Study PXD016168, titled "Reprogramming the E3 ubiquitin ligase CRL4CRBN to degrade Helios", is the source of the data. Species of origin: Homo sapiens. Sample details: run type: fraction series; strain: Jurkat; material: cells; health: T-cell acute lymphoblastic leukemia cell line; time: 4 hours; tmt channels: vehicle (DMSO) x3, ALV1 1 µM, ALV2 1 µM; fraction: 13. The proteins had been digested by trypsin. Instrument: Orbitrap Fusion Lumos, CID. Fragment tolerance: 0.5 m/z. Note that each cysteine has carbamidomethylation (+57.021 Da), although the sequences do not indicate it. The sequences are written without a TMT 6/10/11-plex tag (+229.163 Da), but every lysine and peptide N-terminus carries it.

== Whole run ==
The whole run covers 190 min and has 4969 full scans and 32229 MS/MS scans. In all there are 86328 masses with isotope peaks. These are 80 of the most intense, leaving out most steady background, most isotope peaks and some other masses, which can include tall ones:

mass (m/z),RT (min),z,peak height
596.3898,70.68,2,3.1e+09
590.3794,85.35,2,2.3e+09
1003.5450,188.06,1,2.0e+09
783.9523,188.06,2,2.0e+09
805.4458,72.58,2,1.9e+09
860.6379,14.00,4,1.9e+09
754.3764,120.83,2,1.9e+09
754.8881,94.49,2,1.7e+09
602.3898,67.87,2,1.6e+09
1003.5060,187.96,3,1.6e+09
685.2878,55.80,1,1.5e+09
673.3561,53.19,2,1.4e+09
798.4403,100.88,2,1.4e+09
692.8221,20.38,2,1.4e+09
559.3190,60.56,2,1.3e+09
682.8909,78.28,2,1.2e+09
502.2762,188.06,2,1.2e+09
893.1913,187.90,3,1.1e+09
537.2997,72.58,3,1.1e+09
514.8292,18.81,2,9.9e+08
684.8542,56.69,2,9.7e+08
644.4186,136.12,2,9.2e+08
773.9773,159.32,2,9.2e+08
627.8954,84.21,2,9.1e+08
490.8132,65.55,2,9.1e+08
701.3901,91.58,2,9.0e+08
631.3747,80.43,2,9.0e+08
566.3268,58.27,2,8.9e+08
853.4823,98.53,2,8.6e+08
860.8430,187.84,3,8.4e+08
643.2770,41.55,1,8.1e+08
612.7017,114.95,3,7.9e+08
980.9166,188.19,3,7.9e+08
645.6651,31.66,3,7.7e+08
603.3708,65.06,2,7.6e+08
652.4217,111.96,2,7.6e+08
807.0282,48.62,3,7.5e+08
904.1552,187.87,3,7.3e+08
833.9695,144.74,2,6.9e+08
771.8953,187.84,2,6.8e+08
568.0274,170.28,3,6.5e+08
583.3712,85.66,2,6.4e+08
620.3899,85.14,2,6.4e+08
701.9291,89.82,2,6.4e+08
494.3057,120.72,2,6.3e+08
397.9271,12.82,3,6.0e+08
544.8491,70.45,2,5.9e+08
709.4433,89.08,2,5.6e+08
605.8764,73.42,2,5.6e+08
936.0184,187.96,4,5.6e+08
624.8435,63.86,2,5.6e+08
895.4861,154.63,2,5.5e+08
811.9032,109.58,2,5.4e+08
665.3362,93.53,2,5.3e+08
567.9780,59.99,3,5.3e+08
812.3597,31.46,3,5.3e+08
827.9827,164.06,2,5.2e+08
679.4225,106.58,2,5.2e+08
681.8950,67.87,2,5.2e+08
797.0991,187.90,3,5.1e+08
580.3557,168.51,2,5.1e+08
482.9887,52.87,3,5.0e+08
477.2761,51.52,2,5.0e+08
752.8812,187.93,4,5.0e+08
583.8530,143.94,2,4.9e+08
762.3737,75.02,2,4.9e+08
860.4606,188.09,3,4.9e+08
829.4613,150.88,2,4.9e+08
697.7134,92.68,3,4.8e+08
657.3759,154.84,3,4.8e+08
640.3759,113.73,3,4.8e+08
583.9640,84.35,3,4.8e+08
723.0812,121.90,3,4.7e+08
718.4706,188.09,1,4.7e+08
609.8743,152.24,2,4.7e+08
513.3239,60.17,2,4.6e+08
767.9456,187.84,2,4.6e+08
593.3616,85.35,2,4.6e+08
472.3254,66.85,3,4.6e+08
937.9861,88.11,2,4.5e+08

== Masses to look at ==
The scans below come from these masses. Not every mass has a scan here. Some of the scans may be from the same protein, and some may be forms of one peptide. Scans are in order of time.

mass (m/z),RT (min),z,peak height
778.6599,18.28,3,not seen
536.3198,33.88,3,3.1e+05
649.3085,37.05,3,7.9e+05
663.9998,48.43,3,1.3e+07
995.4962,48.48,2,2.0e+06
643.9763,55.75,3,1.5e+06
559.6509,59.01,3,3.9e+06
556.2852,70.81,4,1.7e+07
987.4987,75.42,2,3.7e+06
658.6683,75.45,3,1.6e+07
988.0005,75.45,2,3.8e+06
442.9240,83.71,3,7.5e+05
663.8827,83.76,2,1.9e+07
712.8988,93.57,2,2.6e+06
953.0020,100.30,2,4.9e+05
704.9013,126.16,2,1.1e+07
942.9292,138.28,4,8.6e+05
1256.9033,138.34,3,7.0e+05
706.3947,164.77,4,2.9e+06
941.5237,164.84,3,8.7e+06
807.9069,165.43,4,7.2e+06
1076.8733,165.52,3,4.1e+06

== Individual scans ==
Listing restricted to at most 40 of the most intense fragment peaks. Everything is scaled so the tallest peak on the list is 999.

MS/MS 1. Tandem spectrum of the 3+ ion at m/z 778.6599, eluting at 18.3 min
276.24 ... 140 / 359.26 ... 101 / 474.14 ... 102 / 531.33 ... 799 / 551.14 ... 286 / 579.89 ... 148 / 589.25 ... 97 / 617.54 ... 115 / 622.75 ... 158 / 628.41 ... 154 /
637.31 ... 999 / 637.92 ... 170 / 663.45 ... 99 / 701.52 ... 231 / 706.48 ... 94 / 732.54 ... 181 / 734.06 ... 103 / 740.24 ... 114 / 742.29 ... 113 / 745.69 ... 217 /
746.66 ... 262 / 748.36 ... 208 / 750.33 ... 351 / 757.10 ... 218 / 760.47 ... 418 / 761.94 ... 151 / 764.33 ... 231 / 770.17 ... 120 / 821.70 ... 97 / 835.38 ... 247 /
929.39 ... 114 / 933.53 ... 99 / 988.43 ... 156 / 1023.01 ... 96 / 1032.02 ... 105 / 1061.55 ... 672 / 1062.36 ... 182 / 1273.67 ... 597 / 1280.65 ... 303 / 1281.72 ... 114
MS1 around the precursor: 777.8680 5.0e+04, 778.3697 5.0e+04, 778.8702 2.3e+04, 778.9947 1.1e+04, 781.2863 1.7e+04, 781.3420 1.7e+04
Peak assignments:
ion	m/z
y3	359.26
y6	764.33
y7	835.38
y9	1061.55
y9²⁺	531.33
y10²⁺	589.25
b4	701.52
b6	929.39
b10	1273.67
b10²⁺	637.31
b12²⁺	750.33
b16²⁺	988.43
b17²⁺	1032.02
b10-H2O²⁺	628.41
b17-H2O²⁺	1023.01
b9²⁺ or y10-H2O²⁺	579.89
y11²⁺ or y5	617.54
y9 isotope	1062.36
First choice: HSCSPMGDGDPEAM[+15.9949]EESPR
ID confidence: almost certain, 99%
From: Ubiquitin carboxyl-terminal hydrolase 36 (USP36, Q9P275)

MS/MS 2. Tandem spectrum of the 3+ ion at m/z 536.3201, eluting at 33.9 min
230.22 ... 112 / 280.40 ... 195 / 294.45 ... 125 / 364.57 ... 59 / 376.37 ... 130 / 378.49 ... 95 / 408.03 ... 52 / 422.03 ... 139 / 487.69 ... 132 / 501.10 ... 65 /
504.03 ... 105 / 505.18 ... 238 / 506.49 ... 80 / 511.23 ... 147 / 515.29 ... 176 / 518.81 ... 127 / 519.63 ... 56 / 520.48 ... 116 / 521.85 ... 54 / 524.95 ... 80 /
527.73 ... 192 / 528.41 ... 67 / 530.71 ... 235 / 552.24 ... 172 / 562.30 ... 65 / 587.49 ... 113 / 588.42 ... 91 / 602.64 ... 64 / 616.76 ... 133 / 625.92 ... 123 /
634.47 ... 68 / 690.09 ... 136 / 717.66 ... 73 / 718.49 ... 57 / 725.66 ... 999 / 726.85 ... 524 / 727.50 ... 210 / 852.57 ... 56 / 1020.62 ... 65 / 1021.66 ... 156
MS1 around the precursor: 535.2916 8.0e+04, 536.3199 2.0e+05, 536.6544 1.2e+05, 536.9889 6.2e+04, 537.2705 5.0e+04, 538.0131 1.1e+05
Peak assignments:
ion	m/z
y1	376.37
y2	505.18
y3	634.47
y5	852.57
y7	1020.62
y7²⁺	511.23
b1	587.49
b1²⁺	294.45
b3²⁺	378.49
b4²⁺	422.03
b5²⁺	487.69
b6²⁺	552.24
b7²⁺	616.76
a3	727.50
precursor-H2O³⁺	530.71
First choice: KPASMEEK
ID confidence: almost certain, 99%
From: Regulator of nonsense transcripts 2 (UPF2, Q9HAU5)

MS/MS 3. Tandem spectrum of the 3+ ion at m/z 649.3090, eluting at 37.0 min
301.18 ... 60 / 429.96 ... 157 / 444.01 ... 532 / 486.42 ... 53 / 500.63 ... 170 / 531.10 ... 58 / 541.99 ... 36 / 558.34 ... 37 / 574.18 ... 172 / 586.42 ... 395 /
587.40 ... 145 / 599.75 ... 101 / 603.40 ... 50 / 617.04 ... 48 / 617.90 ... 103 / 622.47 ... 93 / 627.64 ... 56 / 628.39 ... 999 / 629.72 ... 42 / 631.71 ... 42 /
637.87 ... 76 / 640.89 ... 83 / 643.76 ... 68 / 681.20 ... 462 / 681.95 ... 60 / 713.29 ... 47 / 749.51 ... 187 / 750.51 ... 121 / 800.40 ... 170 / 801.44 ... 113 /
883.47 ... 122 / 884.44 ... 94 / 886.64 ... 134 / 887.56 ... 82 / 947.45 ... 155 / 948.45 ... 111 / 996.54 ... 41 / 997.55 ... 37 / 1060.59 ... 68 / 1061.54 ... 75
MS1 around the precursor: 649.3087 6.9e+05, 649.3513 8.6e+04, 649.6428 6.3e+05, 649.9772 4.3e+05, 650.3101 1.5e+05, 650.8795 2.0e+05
Peak assignments:
ion	m/z
y5	713.29
y6	800.40
y7	947.45
y8	1060.59
y8²⁺	531.10
y9²⁺	599.75
y10²⁺	681.20
b3	586.42
b4	749.51
b5²⁺	444.01
b6²⁺	500.63
b7²⁺	574.18
a3	558.34
b12²⁺ or b5	886.64
b3 isotope	587.40
y6 isotope	801.44
y7 isotope	948.45
First choice: VQEYHIM[+15.9949]SSCYQR
ID confidence: almost certain, 99%
From: Fanconi anemia group D2 protein (FANCD2, Q9BXW9)

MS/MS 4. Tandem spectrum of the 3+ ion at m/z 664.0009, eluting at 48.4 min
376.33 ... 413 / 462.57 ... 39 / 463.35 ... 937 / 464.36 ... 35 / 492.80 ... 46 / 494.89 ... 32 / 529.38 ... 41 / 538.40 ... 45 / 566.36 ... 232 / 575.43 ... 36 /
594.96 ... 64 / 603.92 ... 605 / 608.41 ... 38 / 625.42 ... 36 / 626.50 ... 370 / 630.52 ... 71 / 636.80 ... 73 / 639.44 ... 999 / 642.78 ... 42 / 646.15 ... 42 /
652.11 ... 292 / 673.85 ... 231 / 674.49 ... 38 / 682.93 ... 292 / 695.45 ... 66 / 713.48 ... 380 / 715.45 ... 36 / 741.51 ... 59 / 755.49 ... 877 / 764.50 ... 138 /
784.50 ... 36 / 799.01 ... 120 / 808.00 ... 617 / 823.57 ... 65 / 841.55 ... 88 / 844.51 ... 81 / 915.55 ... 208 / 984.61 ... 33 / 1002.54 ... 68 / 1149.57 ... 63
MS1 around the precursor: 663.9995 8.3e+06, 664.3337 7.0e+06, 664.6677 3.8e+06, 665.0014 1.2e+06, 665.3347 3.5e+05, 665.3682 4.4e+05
Peak assignments:
ion	m/z
y1	376.33
y2	463.35
y3	626.50
y4	713.48
y5	784.50
y6	841.55
y7²⁺	494.89
y8²⁺	538.40
b4	715.45
b5	844.51
b6	915.55
b7	1002.54
b8	1149.57
b8²⁺	575.43
b9²⁺	603.92
b10²⁺	639.44
b11²⁺	682.93
b12²⁺	764.50
b13²⁺	808.00
y3-H2O	608.41
y4-H2O	695.45
y6-H2O	823.57
y8-H2O²⁺	529.38
b7-H2O	984.61
b7-H2O²⁺	492.80
b8-H2O²⁺	566.36
b9-H2O²⁺	594.96
b11-H2O²⁺	673.85
b12-H2O²⁺	755.49
b13-H2O²⁺	799.01
y2 isotope	464.36
First choice: LQDEEASM[+15.9949]GASYSK
ID confidence: almost certain, 99%
From: Fanconi anemia group D2 protein (FANCD2, Q9BXW9)

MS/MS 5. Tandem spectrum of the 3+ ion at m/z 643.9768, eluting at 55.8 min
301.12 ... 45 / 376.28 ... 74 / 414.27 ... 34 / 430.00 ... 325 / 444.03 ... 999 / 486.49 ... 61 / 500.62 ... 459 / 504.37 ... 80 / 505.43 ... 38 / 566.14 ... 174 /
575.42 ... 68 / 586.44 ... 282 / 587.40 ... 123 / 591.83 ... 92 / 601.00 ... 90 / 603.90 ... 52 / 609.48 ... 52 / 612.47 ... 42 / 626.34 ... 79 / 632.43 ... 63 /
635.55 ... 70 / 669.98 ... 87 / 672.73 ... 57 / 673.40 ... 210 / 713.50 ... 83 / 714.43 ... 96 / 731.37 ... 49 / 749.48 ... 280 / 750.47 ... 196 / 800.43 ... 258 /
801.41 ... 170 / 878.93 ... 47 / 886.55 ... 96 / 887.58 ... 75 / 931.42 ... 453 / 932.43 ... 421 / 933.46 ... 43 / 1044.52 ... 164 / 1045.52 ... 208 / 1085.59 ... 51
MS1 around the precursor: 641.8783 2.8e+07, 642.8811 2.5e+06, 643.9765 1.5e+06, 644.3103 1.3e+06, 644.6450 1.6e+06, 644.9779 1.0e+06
Against scan 3, the neutral mass is about 16.00 Da lighter. Recurring here: scan 3's b3, b4, b5²⁺, b6²⁺, y5 and y6. Moved by the same mass, divided by the ion's charge: that scan's b7²⁺ to 566.14, y7 to 931.42, y8 to 1044.52, y10²⁺ to 672.73.
Peak assignments:
ion	m/z
y4	626.34
y5	713.50
y6	800.43
y7	931.42
y8	1044.52
y10²⁺	672.73
b3	586.44
b4	749.48
b5	886.55
b5²⁺	444.03
b6²⁺	500.62
b7²⁺	566.14
b8²⁺	609.48
b3 isotope	587.40
First choice: VQEYHIMSSCYQR
ID confidence: almost certain, 99%
From: Fanconi anemia group D2 protein (FANCD2, Q9BXW9)

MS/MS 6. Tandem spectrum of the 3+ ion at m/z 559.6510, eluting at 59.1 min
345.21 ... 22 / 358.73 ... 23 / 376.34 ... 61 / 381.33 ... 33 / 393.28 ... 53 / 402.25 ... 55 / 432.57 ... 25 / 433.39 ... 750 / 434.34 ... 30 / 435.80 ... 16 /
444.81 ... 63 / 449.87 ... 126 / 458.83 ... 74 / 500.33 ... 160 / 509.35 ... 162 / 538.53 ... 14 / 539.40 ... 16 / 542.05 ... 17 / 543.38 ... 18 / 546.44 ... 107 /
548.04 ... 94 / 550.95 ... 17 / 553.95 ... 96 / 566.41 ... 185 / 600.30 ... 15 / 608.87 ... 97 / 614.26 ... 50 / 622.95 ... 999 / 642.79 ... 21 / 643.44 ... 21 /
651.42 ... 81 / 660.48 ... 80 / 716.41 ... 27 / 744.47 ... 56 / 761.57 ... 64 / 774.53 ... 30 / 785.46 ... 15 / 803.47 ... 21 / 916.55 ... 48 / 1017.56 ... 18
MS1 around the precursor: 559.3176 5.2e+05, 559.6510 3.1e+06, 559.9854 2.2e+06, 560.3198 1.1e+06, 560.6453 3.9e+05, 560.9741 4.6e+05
Peak assignments:
ion	m/z
y1	376.34
y2	433.39
y3	546.44
y4	660.48
y5	761.57
y5²⁺	381.33
b4	716.41
b4²⁺	358.73
b5	803.47
b5²⁺	402.25
b6	916.55
b6²⁺	458.83
b7	1017.56
b7²⁺	509.35
b8²⁺	566.41
b9²⁺	622.95
b10²⁺	651.42
y4-NH3	643.44
y5-NH3	744.47
b5-H2O²⁺	393.28
b6-H2O²⁺	449.87
b7-H2O²⁺	500.33
precursor-H2O³⁺	553.95
y2 isotope	434.34
First choice: HYGESITNIGK
ID confidence: almost certain, 99%
From: Phospholipase DDHD1 (DDHD1, Q8NEL9)

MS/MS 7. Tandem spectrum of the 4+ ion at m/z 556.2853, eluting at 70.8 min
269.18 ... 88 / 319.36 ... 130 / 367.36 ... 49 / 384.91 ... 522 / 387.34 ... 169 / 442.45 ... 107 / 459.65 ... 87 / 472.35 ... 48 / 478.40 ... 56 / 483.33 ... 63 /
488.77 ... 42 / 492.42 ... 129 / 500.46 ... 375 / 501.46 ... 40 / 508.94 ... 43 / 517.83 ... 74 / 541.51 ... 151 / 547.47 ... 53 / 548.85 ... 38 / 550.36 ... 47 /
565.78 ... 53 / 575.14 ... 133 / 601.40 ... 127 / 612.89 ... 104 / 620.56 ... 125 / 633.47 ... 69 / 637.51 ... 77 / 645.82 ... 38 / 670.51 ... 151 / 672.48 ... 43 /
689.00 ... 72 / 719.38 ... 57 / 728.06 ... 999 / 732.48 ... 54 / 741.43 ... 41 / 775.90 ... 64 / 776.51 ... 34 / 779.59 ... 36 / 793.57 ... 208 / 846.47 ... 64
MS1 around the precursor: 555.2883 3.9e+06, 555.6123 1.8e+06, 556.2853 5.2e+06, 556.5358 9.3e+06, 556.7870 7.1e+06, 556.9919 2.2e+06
Peak assignments:
ion	m/z
y3	387.34
y4	500.46
y5	637.51
y5²⁺	319.36
y6²⁺	384.91
y7²⁺	442.45
y10²⁺	620.56
y11²⁺	689.00
y11³⁺	459.65
y12²⁺	732.48
y13²⁺	775.90
y14³⁺	541.51
b2	472.35
b3	601.40
b4	672.48
b6	846.47
b7²⁺	492.42
b8²⁺	548.85
b9²⁺	612.89
b10²⁺	670.51
b11²⁺	728.06
b12²⁺	793.57
b13³⁺	575.14
b5-H2O	741.43
y4 isotope	501.46
First choice: QNEASSHIQDDMHLVIR
ID confidence: almost certain, 99%
From: Fanconi anemia group D2 protein (FANCD2, Q9BXW9)

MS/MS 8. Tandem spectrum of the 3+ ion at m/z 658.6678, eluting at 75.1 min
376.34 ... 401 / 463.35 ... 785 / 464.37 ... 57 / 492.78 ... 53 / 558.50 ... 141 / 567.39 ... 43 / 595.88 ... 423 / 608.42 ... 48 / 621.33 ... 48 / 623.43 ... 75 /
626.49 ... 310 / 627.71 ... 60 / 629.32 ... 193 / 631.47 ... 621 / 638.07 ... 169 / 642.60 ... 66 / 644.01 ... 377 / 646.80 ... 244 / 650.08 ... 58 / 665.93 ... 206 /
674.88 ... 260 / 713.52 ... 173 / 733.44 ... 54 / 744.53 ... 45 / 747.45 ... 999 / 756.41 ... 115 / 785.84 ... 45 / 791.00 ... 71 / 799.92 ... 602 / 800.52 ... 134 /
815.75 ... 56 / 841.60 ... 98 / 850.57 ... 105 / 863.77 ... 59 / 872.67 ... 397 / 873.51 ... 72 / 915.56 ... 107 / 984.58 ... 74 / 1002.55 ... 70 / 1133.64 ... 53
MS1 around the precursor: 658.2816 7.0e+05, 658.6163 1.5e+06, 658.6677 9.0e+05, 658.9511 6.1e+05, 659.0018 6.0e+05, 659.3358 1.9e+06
Against scan 4, the neutral mass is about 16.00 Da lighter. Shared peaks include that scan's b6, b7, y1, y2, y3, y4 and y6. Moved by the same mass, divided by the ion's charge: scan 4's b8 to 1133.64, b8²⁺ to 567.39, b9²⁺ to 595.88, b10²⁺ to 631.47, b11²⁺ to 674.88.
Peak assignments:
ion	m/z
y1	376.34
y2	463.35
y3	626.49
y4	713.52
y6	841.60
b6	915.56
b7	1002.55
b8	1133.64
b8²⁺	567.39
b9²⁺	595.88
b10²⁺	631.47
b11²⁺	674.88
b12²⁺	756.41
b13²⁺	799.92
y3-H2O	608.42
b7-H2O	984.58
b7-H2O²⁺	492.78
b11-H2O²⁺	665.93
b12-H2O²⁺	747.45
b13-H2O²⁺	791.00
b8-H2O²⁺ or a3	558.50
y2 isotope	464.37
First choice: LQDEEASMGASYSK
ID confidence: almost certain, 99%
From: Fanconi anemia group D2 protein (FANCD2, Q9BXW9)

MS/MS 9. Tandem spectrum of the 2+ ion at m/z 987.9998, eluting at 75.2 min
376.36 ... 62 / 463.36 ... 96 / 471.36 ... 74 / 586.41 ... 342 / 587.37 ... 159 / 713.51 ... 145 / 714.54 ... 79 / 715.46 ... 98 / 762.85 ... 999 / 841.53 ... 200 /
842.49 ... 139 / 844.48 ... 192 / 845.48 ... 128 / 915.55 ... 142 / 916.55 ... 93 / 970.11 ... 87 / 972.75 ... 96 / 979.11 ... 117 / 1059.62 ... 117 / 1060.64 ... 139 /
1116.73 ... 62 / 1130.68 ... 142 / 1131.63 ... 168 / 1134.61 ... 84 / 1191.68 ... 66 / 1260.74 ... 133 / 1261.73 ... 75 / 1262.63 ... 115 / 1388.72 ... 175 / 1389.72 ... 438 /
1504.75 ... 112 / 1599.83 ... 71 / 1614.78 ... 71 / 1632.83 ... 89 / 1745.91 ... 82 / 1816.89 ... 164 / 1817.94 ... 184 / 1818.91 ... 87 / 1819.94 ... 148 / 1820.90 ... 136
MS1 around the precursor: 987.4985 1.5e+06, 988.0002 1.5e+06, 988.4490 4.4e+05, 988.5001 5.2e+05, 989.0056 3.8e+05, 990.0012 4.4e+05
Peak assignments:
ion	m/z
y1	376.36
y2	463.36
y4	713.51
y6	841.53
y7	972.75
y8	1059.62
y9	1130.68
y11	1388.72
b2	471.36
b3	586.41
b4	715.46
b5	844.48
b6	915.55
y13-NH3	1614.78
b8-NH3	1116.73
b3 isotope	587.37
y4 isotope	714.54
y6 isotope	842.49
b5 isotope	845.48
b6 isotope	916.55
First choice: LQDEEASMGASYSK selected as M+1
ID confidence: almost certain, 99%
From: Fanconi anemia group D2 protein (FANCD2, Q9BXW9)

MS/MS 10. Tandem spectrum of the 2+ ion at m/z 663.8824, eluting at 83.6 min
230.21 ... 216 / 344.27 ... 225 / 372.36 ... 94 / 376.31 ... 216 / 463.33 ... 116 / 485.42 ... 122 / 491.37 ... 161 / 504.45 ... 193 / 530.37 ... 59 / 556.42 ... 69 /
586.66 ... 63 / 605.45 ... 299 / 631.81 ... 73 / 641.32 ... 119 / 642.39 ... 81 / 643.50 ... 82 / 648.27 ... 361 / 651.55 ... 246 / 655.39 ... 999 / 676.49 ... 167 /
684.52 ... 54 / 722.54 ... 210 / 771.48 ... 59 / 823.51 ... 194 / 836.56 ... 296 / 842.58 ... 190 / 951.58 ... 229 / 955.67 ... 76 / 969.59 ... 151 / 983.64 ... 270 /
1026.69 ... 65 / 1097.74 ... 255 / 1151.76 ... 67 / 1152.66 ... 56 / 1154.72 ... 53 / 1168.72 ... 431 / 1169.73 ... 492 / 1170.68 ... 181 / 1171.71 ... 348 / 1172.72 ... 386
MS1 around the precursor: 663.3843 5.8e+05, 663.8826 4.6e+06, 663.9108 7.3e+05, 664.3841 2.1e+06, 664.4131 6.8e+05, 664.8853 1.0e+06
Peak assignments:
ion	m/z
y1	376.31
y2	504.45
y3	651.55
y4	722.54
y5	836.56
y6	983.64
b1	344.27
b2	491.37
b3	605.45
b4	676.49
b5	823.51
b6	951.58
a2	463.33
First choice: NFNAFQK
ID confidence: almost certain, 99%
From: Ubiquitin carboxyl-terminal hydrolase 36 (USP36, Q9P275)

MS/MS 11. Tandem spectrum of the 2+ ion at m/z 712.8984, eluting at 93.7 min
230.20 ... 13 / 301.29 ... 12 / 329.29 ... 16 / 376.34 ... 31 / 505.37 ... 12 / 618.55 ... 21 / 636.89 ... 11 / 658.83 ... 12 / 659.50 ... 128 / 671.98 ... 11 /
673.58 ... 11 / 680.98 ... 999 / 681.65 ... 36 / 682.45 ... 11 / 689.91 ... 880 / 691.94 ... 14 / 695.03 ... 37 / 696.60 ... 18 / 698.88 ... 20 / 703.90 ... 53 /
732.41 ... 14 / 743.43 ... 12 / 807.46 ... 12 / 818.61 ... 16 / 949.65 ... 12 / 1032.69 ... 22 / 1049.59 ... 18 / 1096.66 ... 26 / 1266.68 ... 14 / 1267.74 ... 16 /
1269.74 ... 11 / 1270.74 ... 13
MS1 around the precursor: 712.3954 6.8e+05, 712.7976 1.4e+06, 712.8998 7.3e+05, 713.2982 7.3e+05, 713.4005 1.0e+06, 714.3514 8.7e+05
Peak assignments:
ion	m/z
y1	376.34
y2	505.37
y3	618.55
y7	1096.66
b1	329.29
b5	807.46
b7	1049.59
b7-NH3	1032.69
a1	301.29
precursor-H2O²⁺	703.90
First choice: VM[+15.9949]MAELEK
ID confidence: more likely than not, 75%
Could also be: VMM[+15.9949]AELEK [less likely, 15%]
Same sequence; the site is what is uncertain.
From: Fanconi anemia group D2 protein (FANCD2, Q9BXW9)

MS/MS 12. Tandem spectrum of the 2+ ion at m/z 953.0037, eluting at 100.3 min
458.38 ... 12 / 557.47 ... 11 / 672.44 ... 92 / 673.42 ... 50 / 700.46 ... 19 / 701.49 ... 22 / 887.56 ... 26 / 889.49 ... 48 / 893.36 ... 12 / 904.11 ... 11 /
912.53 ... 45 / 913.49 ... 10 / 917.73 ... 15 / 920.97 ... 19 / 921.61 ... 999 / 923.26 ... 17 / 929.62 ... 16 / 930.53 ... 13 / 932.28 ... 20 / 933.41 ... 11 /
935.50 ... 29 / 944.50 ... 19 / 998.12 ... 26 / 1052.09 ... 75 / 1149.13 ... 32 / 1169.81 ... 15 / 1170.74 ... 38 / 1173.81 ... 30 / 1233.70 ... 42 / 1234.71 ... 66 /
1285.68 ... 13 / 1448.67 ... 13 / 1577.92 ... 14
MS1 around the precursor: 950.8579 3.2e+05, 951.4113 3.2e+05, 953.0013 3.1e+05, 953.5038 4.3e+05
Peak assignments:
ion	m/z
y7	700.46
y12	1233.70
b4	672.44
b7-NH3	912.53
a5	701.49
a10	1234.71
b4 isotope	673.42
b7-NH3 isotope	913.49
First choice: VEVDGSIM[+15.9949]EGGGQILR
ID confidence: highly likely, 90%
From: RNA 3'-terminal phosphate cyclase (RTCA, O00442)

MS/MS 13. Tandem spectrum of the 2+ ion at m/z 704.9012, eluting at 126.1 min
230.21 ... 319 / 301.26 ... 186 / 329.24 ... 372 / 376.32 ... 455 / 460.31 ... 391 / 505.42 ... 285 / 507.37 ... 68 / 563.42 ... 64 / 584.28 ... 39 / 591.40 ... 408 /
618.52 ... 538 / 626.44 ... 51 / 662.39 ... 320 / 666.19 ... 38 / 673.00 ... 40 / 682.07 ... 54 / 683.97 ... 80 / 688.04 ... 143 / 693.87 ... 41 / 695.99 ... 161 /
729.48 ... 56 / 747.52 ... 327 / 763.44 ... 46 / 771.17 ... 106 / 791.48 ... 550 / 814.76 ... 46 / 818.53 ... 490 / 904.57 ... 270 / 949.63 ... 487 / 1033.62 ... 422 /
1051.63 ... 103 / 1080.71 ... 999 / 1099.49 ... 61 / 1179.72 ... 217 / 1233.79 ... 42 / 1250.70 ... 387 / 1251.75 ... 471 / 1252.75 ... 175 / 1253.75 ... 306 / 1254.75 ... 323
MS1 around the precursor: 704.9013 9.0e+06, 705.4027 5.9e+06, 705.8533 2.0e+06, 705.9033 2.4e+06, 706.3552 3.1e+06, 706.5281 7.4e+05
Peak assignments:
ion	m/z
y1	376.32
y2	505.42
y3	618.52
y4	747.52
y5	818.53
y6	949.63
y7	1080.71
b1	329.24
b2	460.31
b3	591.40
b4	662.39
b5	791.48
b6	904.57
b7	1033.62
y4-H2O	729.48
a1	301.26
a3	563.42
a5	763.44
precursor-H2O²⁺	695.99
First choice: VMMAELEK
ID confidence: almost certain, 99%
From: Fanconi anemia group D2 protein (FANCD2, Q9BXW9)

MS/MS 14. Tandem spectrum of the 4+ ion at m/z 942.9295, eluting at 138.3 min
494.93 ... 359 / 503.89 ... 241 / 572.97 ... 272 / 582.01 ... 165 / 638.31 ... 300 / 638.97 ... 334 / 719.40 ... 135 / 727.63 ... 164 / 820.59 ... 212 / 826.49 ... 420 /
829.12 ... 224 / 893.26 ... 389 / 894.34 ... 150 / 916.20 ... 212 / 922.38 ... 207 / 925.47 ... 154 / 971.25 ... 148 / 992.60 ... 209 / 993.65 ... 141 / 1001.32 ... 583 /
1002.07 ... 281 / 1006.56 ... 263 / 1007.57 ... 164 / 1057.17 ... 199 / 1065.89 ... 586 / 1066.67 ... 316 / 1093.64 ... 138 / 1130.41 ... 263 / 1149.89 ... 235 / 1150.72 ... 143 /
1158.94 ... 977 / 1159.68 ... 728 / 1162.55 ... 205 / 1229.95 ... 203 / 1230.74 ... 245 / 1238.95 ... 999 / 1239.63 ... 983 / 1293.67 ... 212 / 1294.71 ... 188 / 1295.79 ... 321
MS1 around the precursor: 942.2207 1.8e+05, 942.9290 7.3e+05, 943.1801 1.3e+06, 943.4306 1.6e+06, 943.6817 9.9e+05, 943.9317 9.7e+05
Peak assignments:
ion	m/z
y16²⁺	1001.32
y17²⁺	1065.89
y18²⁺	1130.41
y19²⁺	1158.94
y20²⁺	1238.95
y20³⁺	826.49
b5	719.40
b8	1006.56
b8²⁺	503.89
b9	1093.64
b11	1293.67
b10-H2O	1162.55
b8 isotope	1007.57
b11 isotope	1294.71
First choice: DGSTEDTASSLCGEEDTEDEELEAAASHLNK
ID confidence: highly likely, 90%
From: Transcription factor IIIB 90 kDa subunit (BRF1, Q92994)

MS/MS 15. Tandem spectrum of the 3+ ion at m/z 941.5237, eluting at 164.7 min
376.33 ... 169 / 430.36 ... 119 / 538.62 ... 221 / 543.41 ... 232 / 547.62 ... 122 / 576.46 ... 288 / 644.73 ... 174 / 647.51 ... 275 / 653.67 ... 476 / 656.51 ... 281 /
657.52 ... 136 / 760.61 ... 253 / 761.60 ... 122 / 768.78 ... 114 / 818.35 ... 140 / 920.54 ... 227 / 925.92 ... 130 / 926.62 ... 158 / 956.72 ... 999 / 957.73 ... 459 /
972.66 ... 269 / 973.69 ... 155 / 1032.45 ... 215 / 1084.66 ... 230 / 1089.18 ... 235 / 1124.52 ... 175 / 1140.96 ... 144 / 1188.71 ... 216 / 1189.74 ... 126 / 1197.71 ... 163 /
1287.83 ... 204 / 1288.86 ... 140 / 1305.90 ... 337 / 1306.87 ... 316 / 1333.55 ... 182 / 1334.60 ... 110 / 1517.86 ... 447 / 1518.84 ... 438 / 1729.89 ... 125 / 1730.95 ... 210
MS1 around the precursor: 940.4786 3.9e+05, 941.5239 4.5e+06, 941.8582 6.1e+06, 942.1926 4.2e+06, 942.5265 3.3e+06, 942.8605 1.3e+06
Peak assignments:
ion	m/z
y1	376.33
y3	576.46
y4	647.51
y5	760.61
y7	956.72
y8²⁺	547.62
y10	1305.90
y10²⁺	653.67
y12²⁺	768.78
y13²⁺	818.35
y20²⁺	1140.96
b2	430.36
b3	543.41
b4	656.51
b8	972.66
b10	1188.71
b11²⁺	644.73
b13	1517.86
b15	1729.89
b18²⁺	1032.45
b20²⁺	1124.52
b11 or y10-H2O	1287.83
b4 isotope	657.52
y5 isotope	761.60
y7 isotope	957.73
b8 isotope	973.69
b10 isotope	1189.74
y10 isotope	1306.87
b13 isotope	1518.84
First choice: SILLGSGDSEVTEPDHPVLASIK
ID confidence: almost certain, 99%
From: Zinc finger and BTB domain-containing protein 2 (ZBTB2, Q8N680)

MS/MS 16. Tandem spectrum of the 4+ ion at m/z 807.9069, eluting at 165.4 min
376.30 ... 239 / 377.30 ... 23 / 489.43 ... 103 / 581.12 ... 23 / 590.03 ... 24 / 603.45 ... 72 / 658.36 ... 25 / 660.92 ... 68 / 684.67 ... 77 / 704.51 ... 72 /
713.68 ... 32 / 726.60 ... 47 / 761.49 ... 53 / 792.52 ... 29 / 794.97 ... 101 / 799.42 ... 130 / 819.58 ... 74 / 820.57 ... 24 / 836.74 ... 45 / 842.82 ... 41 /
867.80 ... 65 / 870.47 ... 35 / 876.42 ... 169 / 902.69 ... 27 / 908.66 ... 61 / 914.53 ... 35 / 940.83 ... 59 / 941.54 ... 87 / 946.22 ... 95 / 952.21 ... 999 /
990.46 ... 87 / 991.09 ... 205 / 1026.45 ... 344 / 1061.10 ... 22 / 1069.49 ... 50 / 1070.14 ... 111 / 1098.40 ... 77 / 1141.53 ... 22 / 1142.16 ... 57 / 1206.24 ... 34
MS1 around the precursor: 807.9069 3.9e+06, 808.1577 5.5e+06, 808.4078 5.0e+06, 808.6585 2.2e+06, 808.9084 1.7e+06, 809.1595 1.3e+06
Peak assignments:
ion	m/z
y1	376.30
y2	489.43
y3	603.45
y4	704.51
y5	819.58
y9²⁺	590.03
b15²⁺	990.46
b16²⁺	1026.45
b17²⁺	1069.49
b19²⁺	1141.53
b6-H2O	870.47
y1 isotope	377.30
y5 isotope	820.57
First choice: ANICSLDFHPYGEFVASGSQDTNIK
ID confidence: almost certain, 99%
From: Katanin p80 WD40 repeat-containing subunit B1 (KATNB1, Q9BVA0)

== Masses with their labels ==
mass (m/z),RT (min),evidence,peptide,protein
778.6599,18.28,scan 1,HSCSPMGDGDPEAM[+15.9949]EESPR,USP36
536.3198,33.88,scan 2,KPASMEEK,UPF2
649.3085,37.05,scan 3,VQEYHIM[+15.9949]SSCYQR,FANCD2
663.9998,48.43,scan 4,LQDEEASM[+15.9949]GASYSK,FANCD2
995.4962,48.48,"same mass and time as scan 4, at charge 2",LQDEEASM[+15.9949]GASYSK,FANCD2
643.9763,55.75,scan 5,VQEYHIMSSCYQR,FANCD2
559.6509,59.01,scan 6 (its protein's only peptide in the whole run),HYGESITNIGK,DDHD1 (rests on one peptide)
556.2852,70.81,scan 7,QNEASSHIQDDMHLVIR,FANCD2
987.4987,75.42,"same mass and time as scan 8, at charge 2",LQDEEASMGASYSK,FANCD2
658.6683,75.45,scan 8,LQDEEASMGASYSK,FANCD2
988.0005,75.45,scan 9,LQDEEASMGASYSK selected as M+1,FANCD2
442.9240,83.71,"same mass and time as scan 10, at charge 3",NFNAFQK,USP36
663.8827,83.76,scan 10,NFNAFQK,USP36
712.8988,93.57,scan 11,VM[+15.9949]MAELEK (site uncertain),FANCD2
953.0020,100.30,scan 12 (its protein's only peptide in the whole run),VEVDGSIM[+15.9949]EGGGQILR,RTCA (rests on one peptide)
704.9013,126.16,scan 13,VMMAELEK,FANCD2
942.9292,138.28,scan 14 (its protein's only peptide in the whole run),DGSTEDTASSLCGEEDTEDEELEAAASHLNK,BRF1 (rests on one peptide)
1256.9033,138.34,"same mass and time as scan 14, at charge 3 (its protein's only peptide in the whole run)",DGSTEDTASSLCGEEDTEDEELEAAASHLNK,BRF1 (rests on one peptide)
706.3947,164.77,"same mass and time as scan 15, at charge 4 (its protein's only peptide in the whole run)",SILLGSGDSEVTEPDHPVLASIK,ZBTB2 (rests on one peptide)
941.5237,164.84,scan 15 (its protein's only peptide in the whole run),SILLGSGDSEVTEPDHPVLASIK,ZBTB2 (rests on one peptide)
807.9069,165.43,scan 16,ANICSLDFHPYGEFVASGSQDTNIK,KATNB1
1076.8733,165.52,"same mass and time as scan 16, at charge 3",ANICSLDFHPYGEFVASGSQDTNIK,KATNB1

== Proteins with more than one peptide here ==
- Scans 1 and 10: 2 peptides of Ubiquitin carboxyl-terminal hydrolase 36 (USP36, Q9P275). These scans cover residues 936-954 and 1094-1100 of its 1123 residues.
- Scans 3, 4, 5, 7, 8, 9, 11 and 13: 4 peptides of Fanconi anemia group D2 protein (FANCD2, Q9BXW9). These scans cover residues 120-133, 544-560, 1052-1064 and 1237-1244 of its 1451 residues.